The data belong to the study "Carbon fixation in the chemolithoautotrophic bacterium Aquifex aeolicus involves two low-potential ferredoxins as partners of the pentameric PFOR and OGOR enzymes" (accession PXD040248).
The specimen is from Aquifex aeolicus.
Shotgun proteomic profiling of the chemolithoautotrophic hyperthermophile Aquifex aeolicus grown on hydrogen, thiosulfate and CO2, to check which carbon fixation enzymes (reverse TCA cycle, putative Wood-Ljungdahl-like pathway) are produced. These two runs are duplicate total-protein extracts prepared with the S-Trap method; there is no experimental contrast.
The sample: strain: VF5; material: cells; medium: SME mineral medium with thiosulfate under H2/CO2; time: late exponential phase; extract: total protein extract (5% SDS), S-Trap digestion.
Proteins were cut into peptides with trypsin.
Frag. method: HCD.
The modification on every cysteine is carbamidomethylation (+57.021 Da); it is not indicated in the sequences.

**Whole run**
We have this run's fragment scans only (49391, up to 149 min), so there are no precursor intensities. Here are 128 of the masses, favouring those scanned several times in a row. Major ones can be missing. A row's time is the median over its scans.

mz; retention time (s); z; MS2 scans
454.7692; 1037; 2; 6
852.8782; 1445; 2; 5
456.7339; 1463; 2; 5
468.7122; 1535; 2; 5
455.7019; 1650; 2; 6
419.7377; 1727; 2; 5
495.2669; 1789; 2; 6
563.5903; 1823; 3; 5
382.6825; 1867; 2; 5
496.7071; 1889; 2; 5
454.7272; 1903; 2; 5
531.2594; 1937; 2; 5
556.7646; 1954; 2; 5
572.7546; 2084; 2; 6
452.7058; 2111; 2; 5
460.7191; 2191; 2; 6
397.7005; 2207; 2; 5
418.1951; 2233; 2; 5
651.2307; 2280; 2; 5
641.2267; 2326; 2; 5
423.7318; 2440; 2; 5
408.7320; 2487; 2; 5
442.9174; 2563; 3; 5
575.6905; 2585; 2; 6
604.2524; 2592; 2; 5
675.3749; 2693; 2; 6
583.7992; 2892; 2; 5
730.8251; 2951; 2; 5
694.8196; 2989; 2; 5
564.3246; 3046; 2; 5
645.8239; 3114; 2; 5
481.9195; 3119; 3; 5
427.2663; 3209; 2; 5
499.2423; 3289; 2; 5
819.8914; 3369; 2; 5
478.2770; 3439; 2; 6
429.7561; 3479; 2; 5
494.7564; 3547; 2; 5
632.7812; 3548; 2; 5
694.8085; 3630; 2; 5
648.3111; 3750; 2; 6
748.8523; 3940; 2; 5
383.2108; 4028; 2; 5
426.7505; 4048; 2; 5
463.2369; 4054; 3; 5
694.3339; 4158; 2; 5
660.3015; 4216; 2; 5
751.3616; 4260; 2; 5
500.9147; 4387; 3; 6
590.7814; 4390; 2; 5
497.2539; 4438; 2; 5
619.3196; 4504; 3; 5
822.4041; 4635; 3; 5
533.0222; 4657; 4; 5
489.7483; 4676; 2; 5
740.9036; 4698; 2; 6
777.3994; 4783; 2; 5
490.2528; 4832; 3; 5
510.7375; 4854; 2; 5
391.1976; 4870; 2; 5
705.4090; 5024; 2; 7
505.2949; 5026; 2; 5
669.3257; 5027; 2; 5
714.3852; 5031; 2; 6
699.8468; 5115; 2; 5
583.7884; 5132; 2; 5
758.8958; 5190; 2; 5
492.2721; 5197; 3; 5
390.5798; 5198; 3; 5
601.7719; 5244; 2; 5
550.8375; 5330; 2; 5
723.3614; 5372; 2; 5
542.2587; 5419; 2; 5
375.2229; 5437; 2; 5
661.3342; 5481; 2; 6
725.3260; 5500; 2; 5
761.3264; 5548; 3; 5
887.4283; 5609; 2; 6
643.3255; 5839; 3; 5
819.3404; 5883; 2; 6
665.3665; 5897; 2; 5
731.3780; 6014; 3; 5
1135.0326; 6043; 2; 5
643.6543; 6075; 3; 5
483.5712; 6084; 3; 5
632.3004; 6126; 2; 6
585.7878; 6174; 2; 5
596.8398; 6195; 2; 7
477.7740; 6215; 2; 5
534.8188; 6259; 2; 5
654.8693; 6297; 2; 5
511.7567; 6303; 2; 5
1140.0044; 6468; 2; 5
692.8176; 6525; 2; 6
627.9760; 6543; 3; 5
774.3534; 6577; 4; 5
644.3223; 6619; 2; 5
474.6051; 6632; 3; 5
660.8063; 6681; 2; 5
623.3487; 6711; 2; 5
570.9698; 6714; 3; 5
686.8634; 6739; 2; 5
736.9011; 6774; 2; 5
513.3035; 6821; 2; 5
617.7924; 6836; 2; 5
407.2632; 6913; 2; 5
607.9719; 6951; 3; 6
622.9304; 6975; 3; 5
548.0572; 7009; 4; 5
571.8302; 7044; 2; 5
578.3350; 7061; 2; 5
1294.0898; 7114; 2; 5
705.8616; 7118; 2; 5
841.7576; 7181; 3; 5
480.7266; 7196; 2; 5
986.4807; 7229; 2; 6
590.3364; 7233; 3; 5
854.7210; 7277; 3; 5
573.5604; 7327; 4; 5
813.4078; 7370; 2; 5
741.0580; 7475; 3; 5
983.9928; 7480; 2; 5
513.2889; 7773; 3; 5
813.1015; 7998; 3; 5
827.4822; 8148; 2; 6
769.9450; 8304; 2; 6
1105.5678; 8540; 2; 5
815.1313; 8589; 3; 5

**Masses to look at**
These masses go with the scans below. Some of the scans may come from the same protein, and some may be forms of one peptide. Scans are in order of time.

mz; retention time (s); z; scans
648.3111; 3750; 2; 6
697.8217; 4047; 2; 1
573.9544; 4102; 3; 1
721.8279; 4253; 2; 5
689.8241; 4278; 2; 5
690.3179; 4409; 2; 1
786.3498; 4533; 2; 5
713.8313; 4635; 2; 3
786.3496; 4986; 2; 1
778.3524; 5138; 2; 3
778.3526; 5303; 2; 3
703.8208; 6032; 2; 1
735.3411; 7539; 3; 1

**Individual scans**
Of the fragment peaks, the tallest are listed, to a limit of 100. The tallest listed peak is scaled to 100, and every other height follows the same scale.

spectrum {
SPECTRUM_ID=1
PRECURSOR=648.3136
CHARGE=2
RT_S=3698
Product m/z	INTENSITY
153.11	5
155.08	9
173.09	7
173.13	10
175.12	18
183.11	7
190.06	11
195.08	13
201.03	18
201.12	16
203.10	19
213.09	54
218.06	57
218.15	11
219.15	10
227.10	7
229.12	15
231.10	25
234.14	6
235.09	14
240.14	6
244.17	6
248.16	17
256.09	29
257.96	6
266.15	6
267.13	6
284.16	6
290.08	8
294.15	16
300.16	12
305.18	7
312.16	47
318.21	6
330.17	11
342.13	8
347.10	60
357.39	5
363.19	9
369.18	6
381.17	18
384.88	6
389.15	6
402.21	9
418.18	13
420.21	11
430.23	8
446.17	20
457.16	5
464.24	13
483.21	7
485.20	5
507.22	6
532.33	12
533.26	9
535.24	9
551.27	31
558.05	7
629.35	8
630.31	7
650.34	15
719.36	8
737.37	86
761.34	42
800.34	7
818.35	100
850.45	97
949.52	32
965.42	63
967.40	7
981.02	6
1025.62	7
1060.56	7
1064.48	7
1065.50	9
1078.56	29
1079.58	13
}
Candidate: GCEVISVSTDTK
P(correct): 99%
Fragment ions: 850.45 is y8 | 737.37 is y7 | 347.10 is b3 | 218.06 is b2 | 949.52 is y9 | 551.27 is y5 | 1078.56 is y10 | 446.17 is b4 | 248.16 is y2 | 650.34 is y6 | 418.18 is a4 | 464.24 is y4 | 190.06 is a2 | 533.26 is y5-H2O | 363.19 is y3 | 719.36 is y7-H2O | 1060.56 is y10-H2O | 389.15 is int(CEV)

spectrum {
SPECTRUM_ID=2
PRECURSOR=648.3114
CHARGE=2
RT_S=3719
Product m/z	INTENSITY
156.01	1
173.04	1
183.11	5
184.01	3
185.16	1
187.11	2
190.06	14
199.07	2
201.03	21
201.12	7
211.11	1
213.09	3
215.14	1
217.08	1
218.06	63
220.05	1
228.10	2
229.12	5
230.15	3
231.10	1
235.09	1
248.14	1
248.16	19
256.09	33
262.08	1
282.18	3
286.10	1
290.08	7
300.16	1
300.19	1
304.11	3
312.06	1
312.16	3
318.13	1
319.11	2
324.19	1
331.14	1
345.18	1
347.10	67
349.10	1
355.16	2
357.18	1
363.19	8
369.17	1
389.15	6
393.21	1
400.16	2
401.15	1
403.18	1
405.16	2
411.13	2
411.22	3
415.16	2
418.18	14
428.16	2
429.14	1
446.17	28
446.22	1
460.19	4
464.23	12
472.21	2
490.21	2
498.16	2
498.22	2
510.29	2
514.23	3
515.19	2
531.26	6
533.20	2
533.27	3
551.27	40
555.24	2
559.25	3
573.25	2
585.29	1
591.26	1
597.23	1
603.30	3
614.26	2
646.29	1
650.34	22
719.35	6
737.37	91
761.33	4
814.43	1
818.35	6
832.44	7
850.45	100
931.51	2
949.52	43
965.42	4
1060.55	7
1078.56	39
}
The same precursor as scan 1 and at about the same time. The peaks in common include scan 1's y3, y4, y5, y6, y7, y8, y9 and y10.
Candidate: GCEVISVSTDTK
P(correct): 99%
Fragment ions: 850.45 is y8 | 737.37 is y7 | 347.10 is b3 | 218.06 is b2 | 949.52 is y9 | 551.27 is y5 | 1078.56 is y10 | 446.17 is b4 | 650.34 is y6 | 248.16 is y2 | 190.06 is a2 | 418.18 is a4 | 464.23 is y4 | 363.19 is y3 | 832.44 is y8-H2O | 1060.55 is y10-H2O | 201.12 is int(IS) | 290.08 is int(CE) | 389.15 is int(CEV) | 719.35 is y7-H2O | 531.26 is a5 | 229.12 is int(EV) | 183.11 is int(IS-H2O) | 559.25 is b5 | 282.18 is int(VIS-H2O) | 304.11 is int(STD) | 230.15 is y2-H2O | 187.11 is int(SV) | 199.07 is int(TD-H2O) | 405.16 is int(STDT) | 931.51 is y9-H2O | 319.11 is a3 | 428.16 is b4-H2O | 403.18 is int(VSTD) | 646.29 is b6 | 217.08 is int(TD) | 211.11 is int(EV-H2O) | 345.18 is y3-H2O | 446.22 is y4-H2O | 300.19 is int(VIS) | 286.10 is int(STD-H2O) | 318.13 is int(TDT) | 262.08 is int(CE-CO)

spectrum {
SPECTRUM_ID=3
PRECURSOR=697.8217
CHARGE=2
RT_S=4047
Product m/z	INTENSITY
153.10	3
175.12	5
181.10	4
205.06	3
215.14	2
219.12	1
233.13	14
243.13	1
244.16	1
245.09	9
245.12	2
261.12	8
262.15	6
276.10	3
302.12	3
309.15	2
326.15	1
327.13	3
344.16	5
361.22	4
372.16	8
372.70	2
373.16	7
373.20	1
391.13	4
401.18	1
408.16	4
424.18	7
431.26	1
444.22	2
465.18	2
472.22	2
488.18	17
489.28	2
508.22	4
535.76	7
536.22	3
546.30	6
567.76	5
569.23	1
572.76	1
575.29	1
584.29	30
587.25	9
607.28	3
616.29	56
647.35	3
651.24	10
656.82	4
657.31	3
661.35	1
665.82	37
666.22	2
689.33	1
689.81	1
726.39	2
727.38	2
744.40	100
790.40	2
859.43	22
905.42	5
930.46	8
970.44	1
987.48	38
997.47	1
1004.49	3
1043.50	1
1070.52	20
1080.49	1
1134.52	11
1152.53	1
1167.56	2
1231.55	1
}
Candidate: YPM(+15.99)GADPTGQVSR
P(correct): 99%
Fragment ions: 744.40 is y7 | 616.29 is y12++ | 987.48 is y10 | 665.82 is p-CH4SO++ | 584.29 is y12-CH4SO++ | 859.43 is y8 | 1070.52 is y11-CH4SO | 488.18 is int(PM(+15.99)GAD) | 233.13 is a2 | 1134.52 is y11 | 651.24 is b6 | 587.25 is b6-CH4SO | 245.09 is int(PM(+15.99)) | 261.12 is b2 | 930.46 is y9 | 535.76 is y11-CH4SO++ | 373.16 is int(PM(+15.99)GA) | 546.30 is y5 | 262.15 is y2 | 567.76 is y11++ | 175.12 is y1 | 344.16 is b3-CH4SO | 361.22 is y3 | 391.13 is int(M(+15.99)GAD) | 408.16 is b3 | 205.06 is int(M(+15.99)G) | 302.12 is int(PM(+15.99)G) | 536.22 is b5 | 276.10 is int(M(+15.99)GA) | 647.35 is y6 | 607.28 is y12-H2O++ | 727.38 is y7-NH3 | 372.70 is y7++ | 245.12 is y2-NH3 | 472.22 is b5-CH4SO | 726.39 is y7-H2O | 465.18 is b4 | 489.28 is y4 | 401.18 is b4-CH4SO

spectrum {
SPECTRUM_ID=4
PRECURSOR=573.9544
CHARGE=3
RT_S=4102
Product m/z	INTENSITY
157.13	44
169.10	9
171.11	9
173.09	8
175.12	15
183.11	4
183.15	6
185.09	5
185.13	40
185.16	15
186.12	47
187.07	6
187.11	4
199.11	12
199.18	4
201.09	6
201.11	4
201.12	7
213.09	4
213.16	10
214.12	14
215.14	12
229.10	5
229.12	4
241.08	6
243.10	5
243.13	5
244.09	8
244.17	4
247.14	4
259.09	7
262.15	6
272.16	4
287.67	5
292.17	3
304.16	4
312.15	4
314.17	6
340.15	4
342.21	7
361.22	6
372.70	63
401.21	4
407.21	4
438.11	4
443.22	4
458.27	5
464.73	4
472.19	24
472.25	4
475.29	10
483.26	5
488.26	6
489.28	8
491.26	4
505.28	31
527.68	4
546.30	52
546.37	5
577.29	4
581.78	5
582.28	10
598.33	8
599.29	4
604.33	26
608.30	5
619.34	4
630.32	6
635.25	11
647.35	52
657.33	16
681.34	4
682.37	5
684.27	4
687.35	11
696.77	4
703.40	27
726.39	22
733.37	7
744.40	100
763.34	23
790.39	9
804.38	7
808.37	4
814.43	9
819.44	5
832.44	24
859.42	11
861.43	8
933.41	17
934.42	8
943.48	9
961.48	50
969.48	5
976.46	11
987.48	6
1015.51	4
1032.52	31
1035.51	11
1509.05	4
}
Compared with scan 3, the neutral mass is about 325.21 Da heavier. Shared peaks include scan 3's y3, y4, y5, y6, y7, y7++, y8 and y10. Shifted by that mass: that scan's b3 to 733.37 (b6 here), b4 to 790.39 (b7 here), b5 to 861.43 (b8 here), b6 to 976.46 (b9 here).
Candidate: NVKYPMGADPTGQVSR
P(correct): 99%
Fragment ions: 744.40 is y7 | 372.70 is y7++ | 546.30 is y5 | 647.35 is y6 | 186.12 is a2 | 505.28 is b4 | 472.19 is int(PMGAD) | 726.39 is y7-H2O | 175.12 is y1 | 214.12 is b2 | 199.11 is int(PT) | 859.42 is y8 | 976.46 is b9 | 171.11 is int(PT-CO) | 790.39 is b7 | 169.10 is int(VS-H2O) | 861.43 is b8 | 244.09 is int(GAD) | 489.28 is y4 | 342.21 is b3 | 733.37 is b6 | 187.07 is int(AD) | 630.32 is y6-NH3 | 361.22 is y3 | 262.15 is y2 | 987.48 is y10 | 488.26 is b4-NH3 | 608.30 is y12++ | 229.10 is int(PM) | 969.48 is y10-H2O | 185.09 is int(DP-CO) | 201.11 is int(PM-CO) | 472.25 is y4-NH3 | 599.29 is y12-H2O++ | 213.09 is int(DP) | 187.11 is int(VS) | 292.17 is int(KY)

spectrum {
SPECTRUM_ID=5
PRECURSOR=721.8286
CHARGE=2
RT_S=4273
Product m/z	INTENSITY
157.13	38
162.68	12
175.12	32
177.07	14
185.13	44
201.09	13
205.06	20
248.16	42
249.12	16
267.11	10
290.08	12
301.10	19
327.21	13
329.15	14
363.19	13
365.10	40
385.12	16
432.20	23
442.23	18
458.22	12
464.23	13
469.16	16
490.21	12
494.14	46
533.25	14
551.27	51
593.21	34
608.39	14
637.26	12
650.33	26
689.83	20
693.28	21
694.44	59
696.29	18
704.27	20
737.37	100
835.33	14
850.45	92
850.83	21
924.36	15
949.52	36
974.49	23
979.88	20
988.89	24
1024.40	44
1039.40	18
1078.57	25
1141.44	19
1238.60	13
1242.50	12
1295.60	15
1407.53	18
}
Against scan 1, the neutral mass is about 147.03 Da heavier. Recurring here: that scan's y3, y4, y5, y6, y7, y8, y9 and y10. Moved by the same mass: scan 1's b2 to 365.10 (b3 here), b3 to 494.14 (b4 here), b4 to 593.21 (b5 here).
Candidate: M(+15.99)GCEVISVSTDTK
P(correct): 99%
Fragment ions: 737.37 is y7 | 850.45 is y8 | 551.27 is y5 | 494.14 is b4 | 248.16 is y2 | 365.10 is b3 | 949.52 is y9 | 593.21 is b5 | 650.33 is y6 | 1078.57 is y10 | 689.83 is p-CH4SO++ | 205.06 is b2 | 301.10 is b3-CH4SO | 1295.60 is y12 | 533.25 is y5-H2O | 177.07 is a2 | 464.23 is y4 | 363.19 is y3 | 1238.60 is y11 | 290.08 is int(CE)

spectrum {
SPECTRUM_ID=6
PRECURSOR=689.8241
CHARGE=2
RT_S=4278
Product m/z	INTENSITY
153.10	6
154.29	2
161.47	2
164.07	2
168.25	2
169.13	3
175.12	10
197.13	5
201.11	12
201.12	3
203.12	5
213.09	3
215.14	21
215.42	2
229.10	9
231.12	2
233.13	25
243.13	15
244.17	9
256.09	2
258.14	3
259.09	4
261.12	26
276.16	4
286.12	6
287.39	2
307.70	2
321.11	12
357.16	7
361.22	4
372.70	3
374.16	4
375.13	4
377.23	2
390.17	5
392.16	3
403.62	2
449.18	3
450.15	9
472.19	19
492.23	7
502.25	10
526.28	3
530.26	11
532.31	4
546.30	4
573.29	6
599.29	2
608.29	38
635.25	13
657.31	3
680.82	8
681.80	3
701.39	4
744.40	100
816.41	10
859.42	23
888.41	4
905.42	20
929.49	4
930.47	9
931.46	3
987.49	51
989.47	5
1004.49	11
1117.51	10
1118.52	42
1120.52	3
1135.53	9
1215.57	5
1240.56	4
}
Compared with scan 3, this peptide measures about 16.00 Da lighter. Recurring here: that scan's y1, y3, y5, y7, y7++, y8, y9 and y10. Shifted by that mass, divided by the ion's charge: scan 3's b3 to 392.16, b4 to 449.18, b6 to 635.25, y11 to 1118.52, y12++ to 608.29.
Candidate: YPMGADPTGQVSR
P(correct): 99%
Fragment ions: 744.40 is y7 | 987.49 is y10 | 1118.52 is y11 | 608.29 is y12++ | 261.12 is b2 | 233.13 is a2 | 859.42 is y8 | 472.19 is int(PMGAD) | 635.25 is b6 | 201.11 is int(PM-CO) | 175.12 is y1 | 1117.51 is b11 | 229.10 is int(PM) | 930.47 is y9 | 680.82 is p-H2O++ | 357.16 is int(PMGA) | 286.12 is int(PMG) | 1215.57 is y12 | 375.13 is int(MGAD) | 546.30 is y5 | 374.16 is b3-H2O | 361.22 is y3 | 392.16 is b3 | 449.18 is b4 | 213.09 is int(DP) | 372.70 is y7++ | 599.29 is y12-H2O++

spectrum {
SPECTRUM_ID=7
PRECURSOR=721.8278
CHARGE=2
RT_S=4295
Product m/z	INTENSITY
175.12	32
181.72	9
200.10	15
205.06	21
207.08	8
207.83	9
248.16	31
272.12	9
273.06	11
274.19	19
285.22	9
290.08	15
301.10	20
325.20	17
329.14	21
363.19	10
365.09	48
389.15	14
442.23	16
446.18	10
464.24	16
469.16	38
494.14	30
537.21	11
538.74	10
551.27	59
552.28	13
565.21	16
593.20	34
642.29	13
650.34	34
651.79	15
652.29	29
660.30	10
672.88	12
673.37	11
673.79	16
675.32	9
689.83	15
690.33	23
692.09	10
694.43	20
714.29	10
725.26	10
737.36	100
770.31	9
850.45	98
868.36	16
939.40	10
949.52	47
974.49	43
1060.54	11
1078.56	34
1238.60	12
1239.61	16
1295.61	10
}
Same precursor as scan 5 and at about the same time. The peaks in common include scan 5's y5, y6, y7, y8, y9, y10, y11 and y12.
Candidate: M(+15.99)GCEVISVSTDTK
P(correct): 99%
Fragment ions: 737.36 is y7 | 850.45 is y8 | 551.27 is y5 | 365.09 is b3 | 949.52 is y9 | 1078.56 is y10 | 650.34 is y6 | 593.20 is b5 | 248.16 is y2 | 494.14 is b4 | 690.33 is p-CH4SO++ isotope | 205.06 is b2 | 301.10 is b3-CH4SO | 1239.61 is y11 isotope | 464.24 is y4 | 565.21 is a5 | 290.08 is int(CE) | 689.83 is p-CH4SO++ | 389.15 is int(CEV) | 1238.60 is y11 | 1060.54 is y10-H2O | 363.19 is y3 | 1295.61 is y12

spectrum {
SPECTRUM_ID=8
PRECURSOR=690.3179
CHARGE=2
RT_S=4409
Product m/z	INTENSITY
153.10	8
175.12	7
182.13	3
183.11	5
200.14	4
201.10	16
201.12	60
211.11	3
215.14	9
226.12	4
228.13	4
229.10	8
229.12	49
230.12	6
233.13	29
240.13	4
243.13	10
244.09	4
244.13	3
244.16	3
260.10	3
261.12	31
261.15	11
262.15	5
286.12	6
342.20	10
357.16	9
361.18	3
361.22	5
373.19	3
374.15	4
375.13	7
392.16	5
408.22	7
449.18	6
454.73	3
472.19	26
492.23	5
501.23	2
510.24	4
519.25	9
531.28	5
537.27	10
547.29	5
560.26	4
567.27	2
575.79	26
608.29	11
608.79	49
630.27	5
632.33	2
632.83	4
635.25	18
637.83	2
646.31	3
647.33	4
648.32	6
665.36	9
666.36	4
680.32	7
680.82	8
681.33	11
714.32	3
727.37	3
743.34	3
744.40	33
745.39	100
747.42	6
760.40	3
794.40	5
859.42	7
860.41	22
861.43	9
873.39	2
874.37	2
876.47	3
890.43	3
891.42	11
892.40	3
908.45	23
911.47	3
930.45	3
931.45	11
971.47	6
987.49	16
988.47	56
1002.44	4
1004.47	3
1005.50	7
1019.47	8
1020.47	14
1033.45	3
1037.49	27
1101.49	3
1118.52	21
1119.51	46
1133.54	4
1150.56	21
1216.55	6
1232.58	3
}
Compared with scan 6, this peptide measures about 0.99 Da heavier. Shared peaks include scan 6's b2, b3, b4, b6, y1 and y3. Moved by the same mass, divided by the ion's charge: that scan's y5 to 547.29, y7 to 745.39, y7++ to 373.19, y8 to 860.41, y9 to 931.45.
Candidate: YPMGADPTGQ(+0.98)VSR
P(correct): 98%
Fragment ions: 745.39 is y7 | 988.47 is y10 | 608.79 is y12++ | 1119.51 is y11 | 261.12 is b2 | 233.13 is a2 | 472.19 is int(PMGAD) | 860.41 is y8 | 635.25 is b6 | 931.45 is y9 | 357.16 is int(PMGA) | 175.12 is y1 | 375.13 is int(MGAD) | 648.32 is y6 | 1216.55 is y12 | 286.12 is int(PMG) | 449.18 is b4 | 392.16 is b3 | 361.22 is y3 | 547.29 is y5 | 262.15 is y2 | 374.15 is b3-H2O | 244.09 is int(GAD) | 560.26 is y11++ | 260.10 is int(MGA) | 1101.49 is y11-H2O | 727.37 is y7-H2O | 373.19 is y7++

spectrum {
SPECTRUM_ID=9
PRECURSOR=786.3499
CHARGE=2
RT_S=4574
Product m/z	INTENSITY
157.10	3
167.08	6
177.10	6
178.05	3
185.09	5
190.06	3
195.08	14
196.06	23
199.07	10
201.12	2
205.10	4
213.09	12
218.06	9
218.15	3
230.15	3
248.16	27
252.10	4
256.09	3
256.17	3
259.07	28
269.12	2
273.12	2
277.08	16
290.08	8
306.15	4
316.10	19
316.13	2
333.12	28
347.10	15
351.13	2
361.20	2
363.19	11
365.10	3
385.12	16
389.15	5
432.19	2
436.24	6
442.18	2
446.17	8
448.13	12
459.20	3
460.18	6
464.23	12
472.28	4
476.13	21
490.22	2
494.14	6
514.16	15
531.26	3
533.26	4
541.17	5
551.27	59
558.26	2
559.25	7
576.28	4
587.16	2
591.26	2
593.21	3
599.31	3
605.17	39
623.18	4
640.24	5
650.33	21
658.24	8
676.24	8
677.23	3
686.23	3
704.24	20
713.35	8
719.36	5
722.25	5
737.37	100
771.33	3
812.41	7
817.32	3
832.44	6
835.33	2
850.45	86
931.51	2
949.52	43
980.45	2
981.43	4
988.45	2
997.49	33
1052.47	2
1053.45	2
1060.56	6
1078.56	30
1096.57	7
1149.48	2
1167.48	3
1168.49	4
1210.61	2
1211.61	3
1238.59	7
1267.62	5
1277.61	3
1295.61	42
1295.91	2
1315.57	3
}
Compared with scan 5, the neutral mass is about 129.04 Da heavier. Recurring here: that scan's y5, y6, y7, y8, y9, y10, y11 and y12. Shifted by that mass: that scan's b3 to 494.14 (b4 here), b4 to 623.18 (b5 here), b5 to 722.25 (b6 here).
Candidate: EM(+15.99)GCEVISVSTDTK
P(correct): 99%
Fragment ions: 737.37 is y7 | 850.45 is y8 | 551.27 is y5 | 949.52 is y9 | 1295.61 is y12 | 605.17 is b5-H2O | 1078.56 is y10 | 259.07 is b2-H2O | 248.16 is y2 | 650.33 is y6 | 476.13 is b4-H2O | 704.24 is b6-H2O | 316.10 is b3-H2O | 277.08 is b2 | 347.10 is int(GCE) | 464.23 is y4 | 213.09 is b2-CH4SO | 363.19 is y3 | 218.06 is int(GC) | 290.08 is int(CE) | 446.17 is int(GCEV) | 1238.59 is y11 | 1060.56 is y10-H2O | 494.14 is b4 | 832.44 is y8-H2O | 389.15 is int(CEV) | 719.36 is y7-H2O | 722.25 is b6 | 623.18 is b5 | 533.26 is y5-H2O | 771.33 is b7-CH4SO | 1277.61 is y12-H2O | 365.10 is int(M(+15.99)GC) | 230.15 is y2-H2O | 190.06 is int(GC-CO) | 817.32 is b7-H2O | 835.33 is b7 | 931.51 is y9-H2O | 201.12 is int(IS)

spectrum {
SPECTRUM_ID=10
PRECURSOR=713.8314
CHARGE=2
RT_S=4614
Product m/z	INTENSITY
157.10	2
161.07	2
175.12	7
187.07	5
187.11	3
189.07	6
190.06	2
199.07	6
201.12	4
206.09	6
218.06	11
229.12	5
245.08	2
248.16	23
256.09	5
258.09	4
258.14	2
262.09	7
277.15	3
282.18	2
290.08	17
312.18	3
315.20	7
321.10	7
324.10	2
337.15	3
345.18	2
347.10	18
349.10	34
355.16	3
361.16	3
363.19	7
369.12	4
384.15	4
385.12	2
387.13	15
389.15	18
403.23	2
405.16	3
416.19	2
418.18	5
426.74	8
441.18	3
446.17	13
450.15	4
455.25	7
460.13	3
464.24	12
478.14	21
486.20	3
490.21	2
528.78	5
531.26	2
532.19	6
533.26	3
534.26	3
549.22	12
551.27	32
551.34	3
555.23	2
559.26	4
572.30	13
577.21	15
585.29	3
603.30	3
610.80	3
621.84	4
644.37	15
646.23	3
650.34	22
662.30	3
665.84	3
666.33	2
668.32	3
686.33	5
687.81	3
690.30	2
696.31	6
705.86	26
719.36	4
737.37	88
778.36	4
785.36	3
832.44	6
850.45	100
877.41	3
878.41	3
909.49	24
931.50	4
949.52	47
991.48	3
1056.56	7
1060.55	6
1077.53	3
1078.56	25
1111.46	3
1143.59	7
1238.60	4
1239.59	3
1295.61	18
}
Compared with scan 7, this peptide measures about 15.99 Da lighter. Recurring here: scan 7's y5, y6, y7, y8, y9, y10, y11 and y12. Shifted by that mass: scan 7's b2 to 189.07, b3 to 349.10, b4 to 478.14, b5 to 577.21.
Candidate: MGCEVISVSTDTK
P(correct): 99%
Fragment ions: 850.45 is y8 | 737.37 is y7 | 949.52 is y9 | 349.10 is b3 | 551.27 is y5 | 1078.56 is y10 | 248.16 is y2 | 650.34 is y6 | 478.14 is b4 | 389.15 is int(CEV) | 1295.61 is y12 | 347.10 is int(GCE) | 290.08 is int(CE) | 577.21 is b5 | 446.17 is int(GCEV) | 549.22 is a5 | 464.24 is y4 | 218.06 is int(GC) | 321.10 is a3 | 262.09 is int(CE-CO) | 363.19 is y3 | 832.44 is y8-H2O | 1060.55 is y10-H2O | 189.07 is b2 | 229.12 is int(EV) | 450.15 is a4 | 201.12 is int(IS) | 719.36 is y7-H2O | 1238.60 is y11 | 931.50 is y9-H2O | 610.80 is y11-H2O++ | 187.11 is int(SV) | 405.16 is int(STDT) | 662.30 is a6 | 533.26 is y5-H2O | 460.13 is b4-H2O | 345.18 is y3-H2O | 190.06 is int(GC-CO) | 690.30 is b6 | 161.07 is a2

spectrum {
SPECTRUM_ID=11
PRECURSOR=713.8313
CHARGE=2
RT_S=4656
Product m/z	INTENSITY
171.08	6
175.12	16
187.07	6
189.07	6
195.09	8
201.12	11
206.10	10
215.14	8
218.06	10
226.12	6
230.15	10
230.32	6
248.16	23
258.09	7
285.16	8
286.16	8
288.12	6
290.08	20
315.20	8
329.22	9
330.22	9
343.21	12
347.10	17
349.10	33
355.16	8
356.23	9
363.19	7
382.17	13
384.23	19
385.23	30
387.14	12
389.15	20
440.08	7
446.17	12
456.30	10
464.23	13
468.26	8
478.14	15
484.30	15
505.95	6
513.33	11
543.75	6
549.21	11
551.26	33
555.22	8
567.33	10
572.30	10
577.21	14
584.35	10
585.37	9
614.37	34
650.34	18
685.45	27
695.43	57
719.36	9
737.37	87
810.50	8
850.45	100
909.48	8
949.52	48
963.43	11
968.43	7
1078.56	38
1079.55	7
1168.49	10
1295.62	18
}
The same precursor as scan 10. Shared peaks include scan 10's y4, y5, y6, y7, y8, y9, y10 and y12.
Candidate: MGCEVISVSTDTK
P(correct): 99%
Fragment ions: 850.45 is y8 | 737.37 is y7 | 949.52 is y9 | 1078.56 is y10 | 551.26 is y5 | 349.10 is b3 | 248.16 is y2 | 290.08 is int(CE) | 389.15 is int(CEV) | 1295.62 is y12 | 650.34 is y6 | 347.10 is int(GCE) | 478.14 is b4 | 577.21 is b5 | 464.23 is y4 | 446.17 is int(GCEV) | 201.12 is int(IS) | 963.43 is b9 | 230.15 is y2-H2O | 218.06 is int(GC) | 719.36 is y7-H2O | 363.19 is y3 | 189.07 is b2

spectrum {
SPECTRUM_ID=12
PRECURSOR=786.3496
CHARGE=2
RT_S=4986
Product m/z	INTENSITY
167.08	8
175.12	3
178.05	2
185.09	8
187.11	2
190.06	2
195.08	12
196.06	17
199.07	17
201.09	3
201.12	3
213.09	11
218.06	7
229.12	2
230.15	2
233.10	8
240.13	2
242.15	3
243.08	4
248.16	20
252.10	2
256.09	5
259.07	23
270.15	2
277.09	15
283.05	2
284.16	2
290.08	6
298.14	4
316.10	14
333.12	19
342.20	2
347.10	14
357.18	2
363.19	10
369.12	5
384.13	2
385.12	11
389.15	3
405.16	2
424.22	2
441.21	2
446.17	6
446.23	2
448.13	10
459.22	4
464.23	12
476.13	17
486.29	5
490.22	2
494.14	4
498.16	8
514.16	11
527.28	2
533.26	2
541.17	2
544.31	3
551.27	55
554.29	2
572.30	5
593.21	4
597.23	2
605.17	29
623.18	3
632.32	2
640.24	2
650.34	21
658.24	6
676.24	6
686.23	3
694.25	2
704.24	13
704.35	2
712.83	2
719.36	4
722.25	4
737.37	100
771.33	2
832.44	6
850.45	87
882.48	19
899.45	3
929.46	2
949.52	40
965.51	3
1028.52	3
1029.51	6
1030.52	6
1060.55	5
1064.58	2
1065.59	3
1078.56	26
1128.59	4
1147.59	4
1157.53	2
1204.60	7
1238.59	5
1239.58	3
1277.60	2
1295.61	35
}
The same precursor as scan 9, but 7 min later. Shared peaks include scan 9's y5, y6, y7, y8, y9, y10, y11 and y12.
Candidate: EM(+15.99)GCEVISVSTDTK
P(correct): 99%
Fragment ions: 737.37 is y7 | 850.45 is y8 | 551.27 is y5 | 949.52 is y9 | 1295.61 is y12 | 605.17 is b5-H2O | 1078.56 is y10 | 259.07 is b2-H2O | 650.34 is y6 | 248.16 is y2 | 476.13 is b4-H2O | 277.09 is b2 | 316.10 is b3-H2O | 347.10 is int(GCE) | 704.24 is b6-H2O | 464.23 is y4 | 213.09 is b2-CH4SO | 363.19 is y3 | 218.06 is int(GC) | 446.17 is int(GCEV) | 832.44 is y8-H2O | 290.08 is int(CE) | 1060.55 is y10-H2O | 1238.59 is y11 | 719.36 is y7-H2O | 722.25 is b6 | 494.14 is b4 | 623.18 is b5 | 201.12 is int(IS) | 389.15 is int(CEV) | 694.25 is a6 | 1277.60 is y12-H2O | 230.15 is y2-H2O | 229.12 is int(EV) | 190.06 is int(GC-CO) | 187.11 is int(SV) | 632.32 is y6-H2O | 446.23 is y4-H2O | 342.20 is int(EVI) | 771.33 is b7-CH4SO | 405.16 is int(STDT)

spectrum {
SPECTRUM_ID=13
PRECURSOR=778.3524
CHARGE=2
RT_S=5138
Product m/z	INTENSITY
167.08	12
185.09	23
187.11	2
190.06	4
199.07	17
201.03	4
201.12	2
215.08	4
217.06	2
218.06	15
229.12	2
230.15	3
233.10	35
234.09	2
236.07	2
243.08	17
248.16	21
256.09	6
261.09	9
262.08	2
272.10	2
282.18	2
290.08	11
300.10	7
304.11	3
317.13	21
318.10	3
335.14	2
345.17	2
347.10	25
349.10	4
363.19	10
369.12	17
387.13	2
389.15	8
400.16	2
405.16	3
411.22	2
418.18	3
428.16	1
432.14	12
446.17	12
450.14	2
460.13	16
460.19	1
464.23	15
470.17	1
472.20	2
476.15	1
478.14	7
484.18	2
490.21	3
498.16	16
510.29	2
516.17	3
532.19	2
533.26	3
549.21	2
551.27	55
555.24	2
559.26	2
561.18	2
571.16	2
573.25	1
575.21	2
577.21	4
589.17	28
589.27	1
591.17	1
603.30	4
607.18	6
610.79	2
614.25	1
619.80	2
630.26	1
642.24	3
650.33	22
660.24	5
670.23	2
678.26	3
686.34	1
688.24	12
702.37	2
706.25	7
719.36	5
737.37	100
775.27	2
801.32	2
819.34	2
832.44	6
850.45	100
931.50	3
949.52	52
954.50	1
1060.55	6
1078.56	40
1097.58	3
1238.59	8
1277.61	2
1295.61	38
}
Compared with scan 12, this peptide measures about 15.99 Da lighter. The peaks in common include that scan's y5, y6, y7, y8, y9, y10, y11 and y12. Shifted by that mass: scan 12's b2 to 261.09, b4 to 478.14, b5 to 607.18, b6 to 706.25.
Candidate: EMGCEVISVSTDTK
P(correct): 99%
Fragment ions: 850.45 is y8 | 737.37 is y7 | 551.27 is y5 | 949.52 is y9 | 1078.56 is y10 | 1295.61 is y12 | 233.10 is a2 | 589.17 is b5-H2O | 347.10 is int(GCE) | 650.33 is y6 | 248.16 is y2 | 243.08 is b2-H2O | 460.13 is b4-H2O | 218.06 is int(GC) | 464.23 is y4 | 446.17 is int(GCEV) | 688.24 is b6-H2O | 290.08 is int(CE) | 363.19 is y3 | 261.09 is b2 | 1238.59 is y11 | 389.15 is int(CEV) | 478.14 is b4 | 706.25 is b6 | 300.10 is b3-H2O | 1060.55 is y10-H2O | 607.18 is b5 | 832.44 is y8-H2O | 719.36 is y7-H2O | 349.10 is int(MGC) | 190.06 is int(GC-CO) | 533.26 is y5-H2O | 230.15 is y2-H2O | 405.16 is int(STDT) | 678.26 is a6 | 931.50 is y9-H2O | 304.11 is int(STD) | 1277.61 is y12-H2O | 450.14 is a4 | 262.08 is int(CE-CO) | 187.11 is int(SV) | 229.12 is int(EV) | 610.79 is y11-H2O++ | 801.32 is b7-H2O | 345.17 is y3-H2O | 201.12 is int(IS) | 619.80 is y11++ | 819.34 is b7

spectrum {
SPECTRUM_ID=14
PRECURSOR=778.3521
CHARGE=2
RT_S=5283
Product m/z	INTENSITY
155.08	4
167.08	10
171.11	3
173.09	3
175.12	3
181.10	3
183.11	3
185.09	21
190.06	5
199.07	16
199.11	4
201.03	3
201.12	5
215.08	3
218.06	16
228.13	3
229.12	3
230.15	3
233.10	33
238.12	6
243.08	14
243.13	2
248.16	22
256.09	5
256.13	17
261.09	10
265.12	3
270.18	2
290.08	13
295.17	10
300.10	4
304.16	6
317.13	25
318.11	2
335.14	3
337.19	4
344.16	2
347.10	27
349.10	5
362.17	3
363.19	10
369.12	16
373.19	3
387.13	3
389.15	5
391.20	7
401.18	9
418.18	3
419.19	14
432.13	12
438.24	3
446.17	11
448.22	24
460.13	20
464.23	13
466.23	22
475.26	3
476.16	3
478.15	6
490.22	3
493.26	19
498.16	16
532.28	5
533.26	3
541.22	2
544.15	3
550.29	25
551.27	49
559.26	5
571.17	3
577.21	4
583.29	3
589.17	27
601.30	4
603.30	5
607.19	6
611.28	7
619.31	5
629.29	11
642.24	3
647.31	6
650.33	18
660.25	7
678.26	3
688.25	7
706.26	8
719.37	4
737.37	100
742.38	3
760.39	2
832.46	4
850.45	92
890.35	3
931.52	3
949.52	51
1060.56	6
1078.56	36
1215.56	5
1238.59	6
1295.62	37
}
Same precursor as scan 13, but 2 min later. The peaks in common include scan 13's y5, y6, y7, y8, y9, y10, y11 and y12.
Candidate: EMGCEVISVSTDTK
P(correct): 99%
Fragment ions: 737.37 is y7 | 850.45 is y8 | 949.52 is y9 | 551.27 is y5 | 1295.62 is y12 | 1078.56 is y10 | 233.10 is a2 | 589.17 is b5-H2O | 347.10 is int(GCE) | 248.16 is y2 | 460.13 is b4-H2O | 650.33 is y6 | 218.06 is int(GC) | 243.08 is b2-H2O | 290.08 is int(CE) | 464.23 is y4 | 446.17 is int(GCEV) | 363.19 is y3 | 261.09 is b2 | 706.26 is b6 | 688.25 is b6-H2O | 611.28 is y11-NH3++ | 1238.59 is y11 | 1060.56 is y10-H2O | 478.15 is b4 | 607.19 is b5 | 349.10 is int(MGC) | 389.15 is int(CEV) | 201.12 is int(IS) | 190.06 is int(GC-CO) | 719.37 is y7-H2O | 300.10 is b3-H2O | 230.15 is y2-H2O | 678.26 is a6 | 533.26 is y5-H2O | 229.12 is int(EV) | 183.11 is int(IS-H2O) | 475.26 is y9++ | 318.11 is b3

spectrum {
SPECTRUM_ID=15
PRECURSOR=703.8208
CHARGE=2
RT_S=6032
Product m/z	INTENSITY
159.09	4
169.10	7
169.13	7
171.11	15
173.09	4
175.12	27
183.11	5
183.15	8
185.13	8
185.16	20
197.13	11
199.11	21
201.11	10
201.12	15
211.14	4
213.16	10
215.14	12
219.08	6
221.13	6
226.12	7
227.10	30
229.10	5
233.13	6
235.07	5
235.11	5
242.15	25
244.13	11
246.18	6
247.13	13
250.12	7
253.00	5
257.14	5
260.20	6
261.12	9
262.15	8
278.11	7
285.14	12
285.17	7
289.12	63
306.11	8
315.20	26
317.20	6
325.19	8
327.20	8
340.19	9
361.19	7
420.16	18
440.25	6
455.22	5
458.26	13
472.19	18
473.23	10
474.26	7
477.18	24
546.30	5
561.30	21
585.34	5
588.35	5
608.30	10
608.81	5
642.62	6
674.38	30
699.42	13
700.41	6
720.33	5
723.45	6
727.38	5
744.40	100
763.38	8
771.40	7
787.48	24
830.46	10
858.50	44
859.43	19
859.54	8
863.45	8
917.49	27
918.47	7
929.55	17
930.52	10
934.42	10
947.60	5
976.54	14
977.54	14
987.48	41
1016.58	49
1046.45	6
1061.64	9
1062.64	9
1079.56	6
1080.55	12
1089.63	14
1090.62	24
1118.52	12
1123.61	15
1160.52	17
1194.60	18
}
Compared with scan 6, the neutral mass is about 27.99 Da heavier. Shared peaks include that scan's y1, y5, y7, y8, y10, y11 and y12++. Shifted by that mass: that scan's b2 to 289.12, b3 to 420.16, b4 to 477.18.
Candidate: (+27.99)-YPMGADPTGQVSR
P(correct): 85%
Alternative assignments: another sequence or form 15%
Fragment ions: 744.40 is y7 | 289.12 is b2 | 987.48 is y10 | 175.12 is y1 | 477.18 is b4 | 859.43 is y8 | 420.16 is b3 | 1118.52 is y11 | 608.30 is y12++ | 261.12 is a2 | 262.15 is y2 | 546.30 is y5 | 727.38 is y7-NH3

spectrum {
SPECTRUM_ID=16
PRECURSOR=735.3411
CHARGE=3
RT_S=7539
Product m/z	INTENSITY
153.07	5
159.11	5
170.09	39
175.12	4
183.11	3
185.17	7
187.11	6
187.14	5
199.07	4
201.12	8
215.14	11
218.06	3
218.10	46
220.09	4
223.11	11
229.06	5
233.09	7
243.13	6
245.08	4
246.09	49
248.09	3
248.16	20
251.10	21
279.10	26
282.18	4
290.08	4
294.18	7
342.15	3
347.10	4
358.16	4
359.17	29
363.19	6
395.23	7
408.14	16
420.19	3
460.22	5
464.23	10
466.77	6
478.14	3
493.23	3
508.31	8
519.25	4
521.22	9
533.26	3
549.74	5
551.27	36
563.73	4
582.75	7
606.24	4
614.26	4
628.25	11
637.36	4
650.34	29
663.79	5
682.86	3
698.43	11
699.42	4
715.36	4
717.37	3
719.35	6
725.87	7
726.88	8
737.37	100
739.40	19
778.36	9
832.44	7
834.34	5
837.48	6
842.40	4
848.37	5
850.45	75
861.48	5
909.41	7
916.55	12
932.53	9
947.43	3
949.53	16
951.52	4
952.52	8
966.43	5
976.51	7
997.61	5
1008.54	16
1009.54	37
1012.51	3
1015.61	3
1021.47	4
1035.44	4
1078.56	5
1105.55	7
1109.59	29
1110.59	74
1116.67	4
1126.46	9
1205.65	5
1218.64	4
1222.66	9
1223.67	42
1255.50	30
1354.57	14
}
Compared with scan 13, this peptide measures about 648.31 Da heavier. The peaks in common include that scan's y3, y4, y5, y6, y7, y8, y9 and y10. Shifted by that mass: that scan's b2 to 909.41 (b7 here), b4 to 1126.46 (b9 here), b5 to 1255.50 (b10 here), b6 to 1354.57 (b11 here).
Candidate: YDELKEMGCEVISVSTDTK
P(correct): 99%
Fragment ions: 737.37 is y7 | 850.45 is y8 | 551.27 is y5 | 1255.50 is b10 | 650.34 is y6 | 279.10 is b2 | 251.10 is a2 | 248.16 is y2 | 408.14 is b3 | 949.53 is y9 | 1354.57 is b11 | 628.25 is b10++ | 464.23 is y4 | 521.22 is b4 | 1126.46 is b9 | 778.36 is b6 | 909.41 is b7 | 832.44 is y8-H2O | 363.19 is y3 | 1078.56 is y10 | 966.43 is b8 | 842.40 is y15++ | 347.10 is int(GCE) | 563.73 is b9++ | 358.16 is int(DEL) | 533.26 is y5-H2O | 478.14 is int(EMGC) | 493.23 is a4
Further peaks fit a co-eluting peptide: NMLTGNVTELTFK [z=2] - 246.09 is b2 | 294.18 is y2 | 359.17 is b3 | 395.23 is y3 | 460.22 is b4 | 508.31 is y4 | 637.36 is y5 | 951.52 is y8 | 1008.54 is y9 | 1109.59 is y10 | 1222.66 is y11

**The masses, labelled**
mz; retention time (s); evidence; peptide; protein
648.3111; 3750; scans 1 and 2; GCEVISVSTDTK; ahpC1
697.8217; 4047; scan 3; YPM(+15.99)GADPTGQVSR; ahpC1
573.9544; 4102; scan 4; NVKYPMGADPTGQVSR; ahpC1
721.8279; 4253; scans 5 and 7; M(+15.99)GCEVISVSTDTK; ahpC1
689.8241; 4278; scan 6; YPMGADPTGQVSR; ahpC1
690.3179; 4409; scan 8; YPMGADPTGQ(+0.98)VSR; ahpC1
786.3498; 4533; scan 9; EM(+15.99)GCEVISVSTDTK; ahpC1
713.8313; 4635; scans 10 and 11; MGCEVISVSTDTK; ahpC1
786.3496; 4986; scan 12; EM(+15.99)GCEVISVSTDTK; ahpC1
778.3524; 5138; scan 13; EMGCEVISVSTDTK; ahpC1
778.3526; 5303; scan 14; EMGCEVISVSTDTK; ahpC1
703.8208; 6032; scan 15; (+27.99)-YPMGADPTGQVSR; ahpC1
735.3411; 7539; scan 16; YDELKEMGCEVISVSTDTK; ahpC1

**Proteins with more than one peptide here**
- Scans 1, 2, 3, 4, 5, 6, 7, 8, 9, 10, 11, 12, 13, 14, 15 and 16: 6 peptides of Alkyl hydroperoxide reductase C (ahpC1, O66779). These scans cover residues 76-94 and 109-124 of its 211 residues.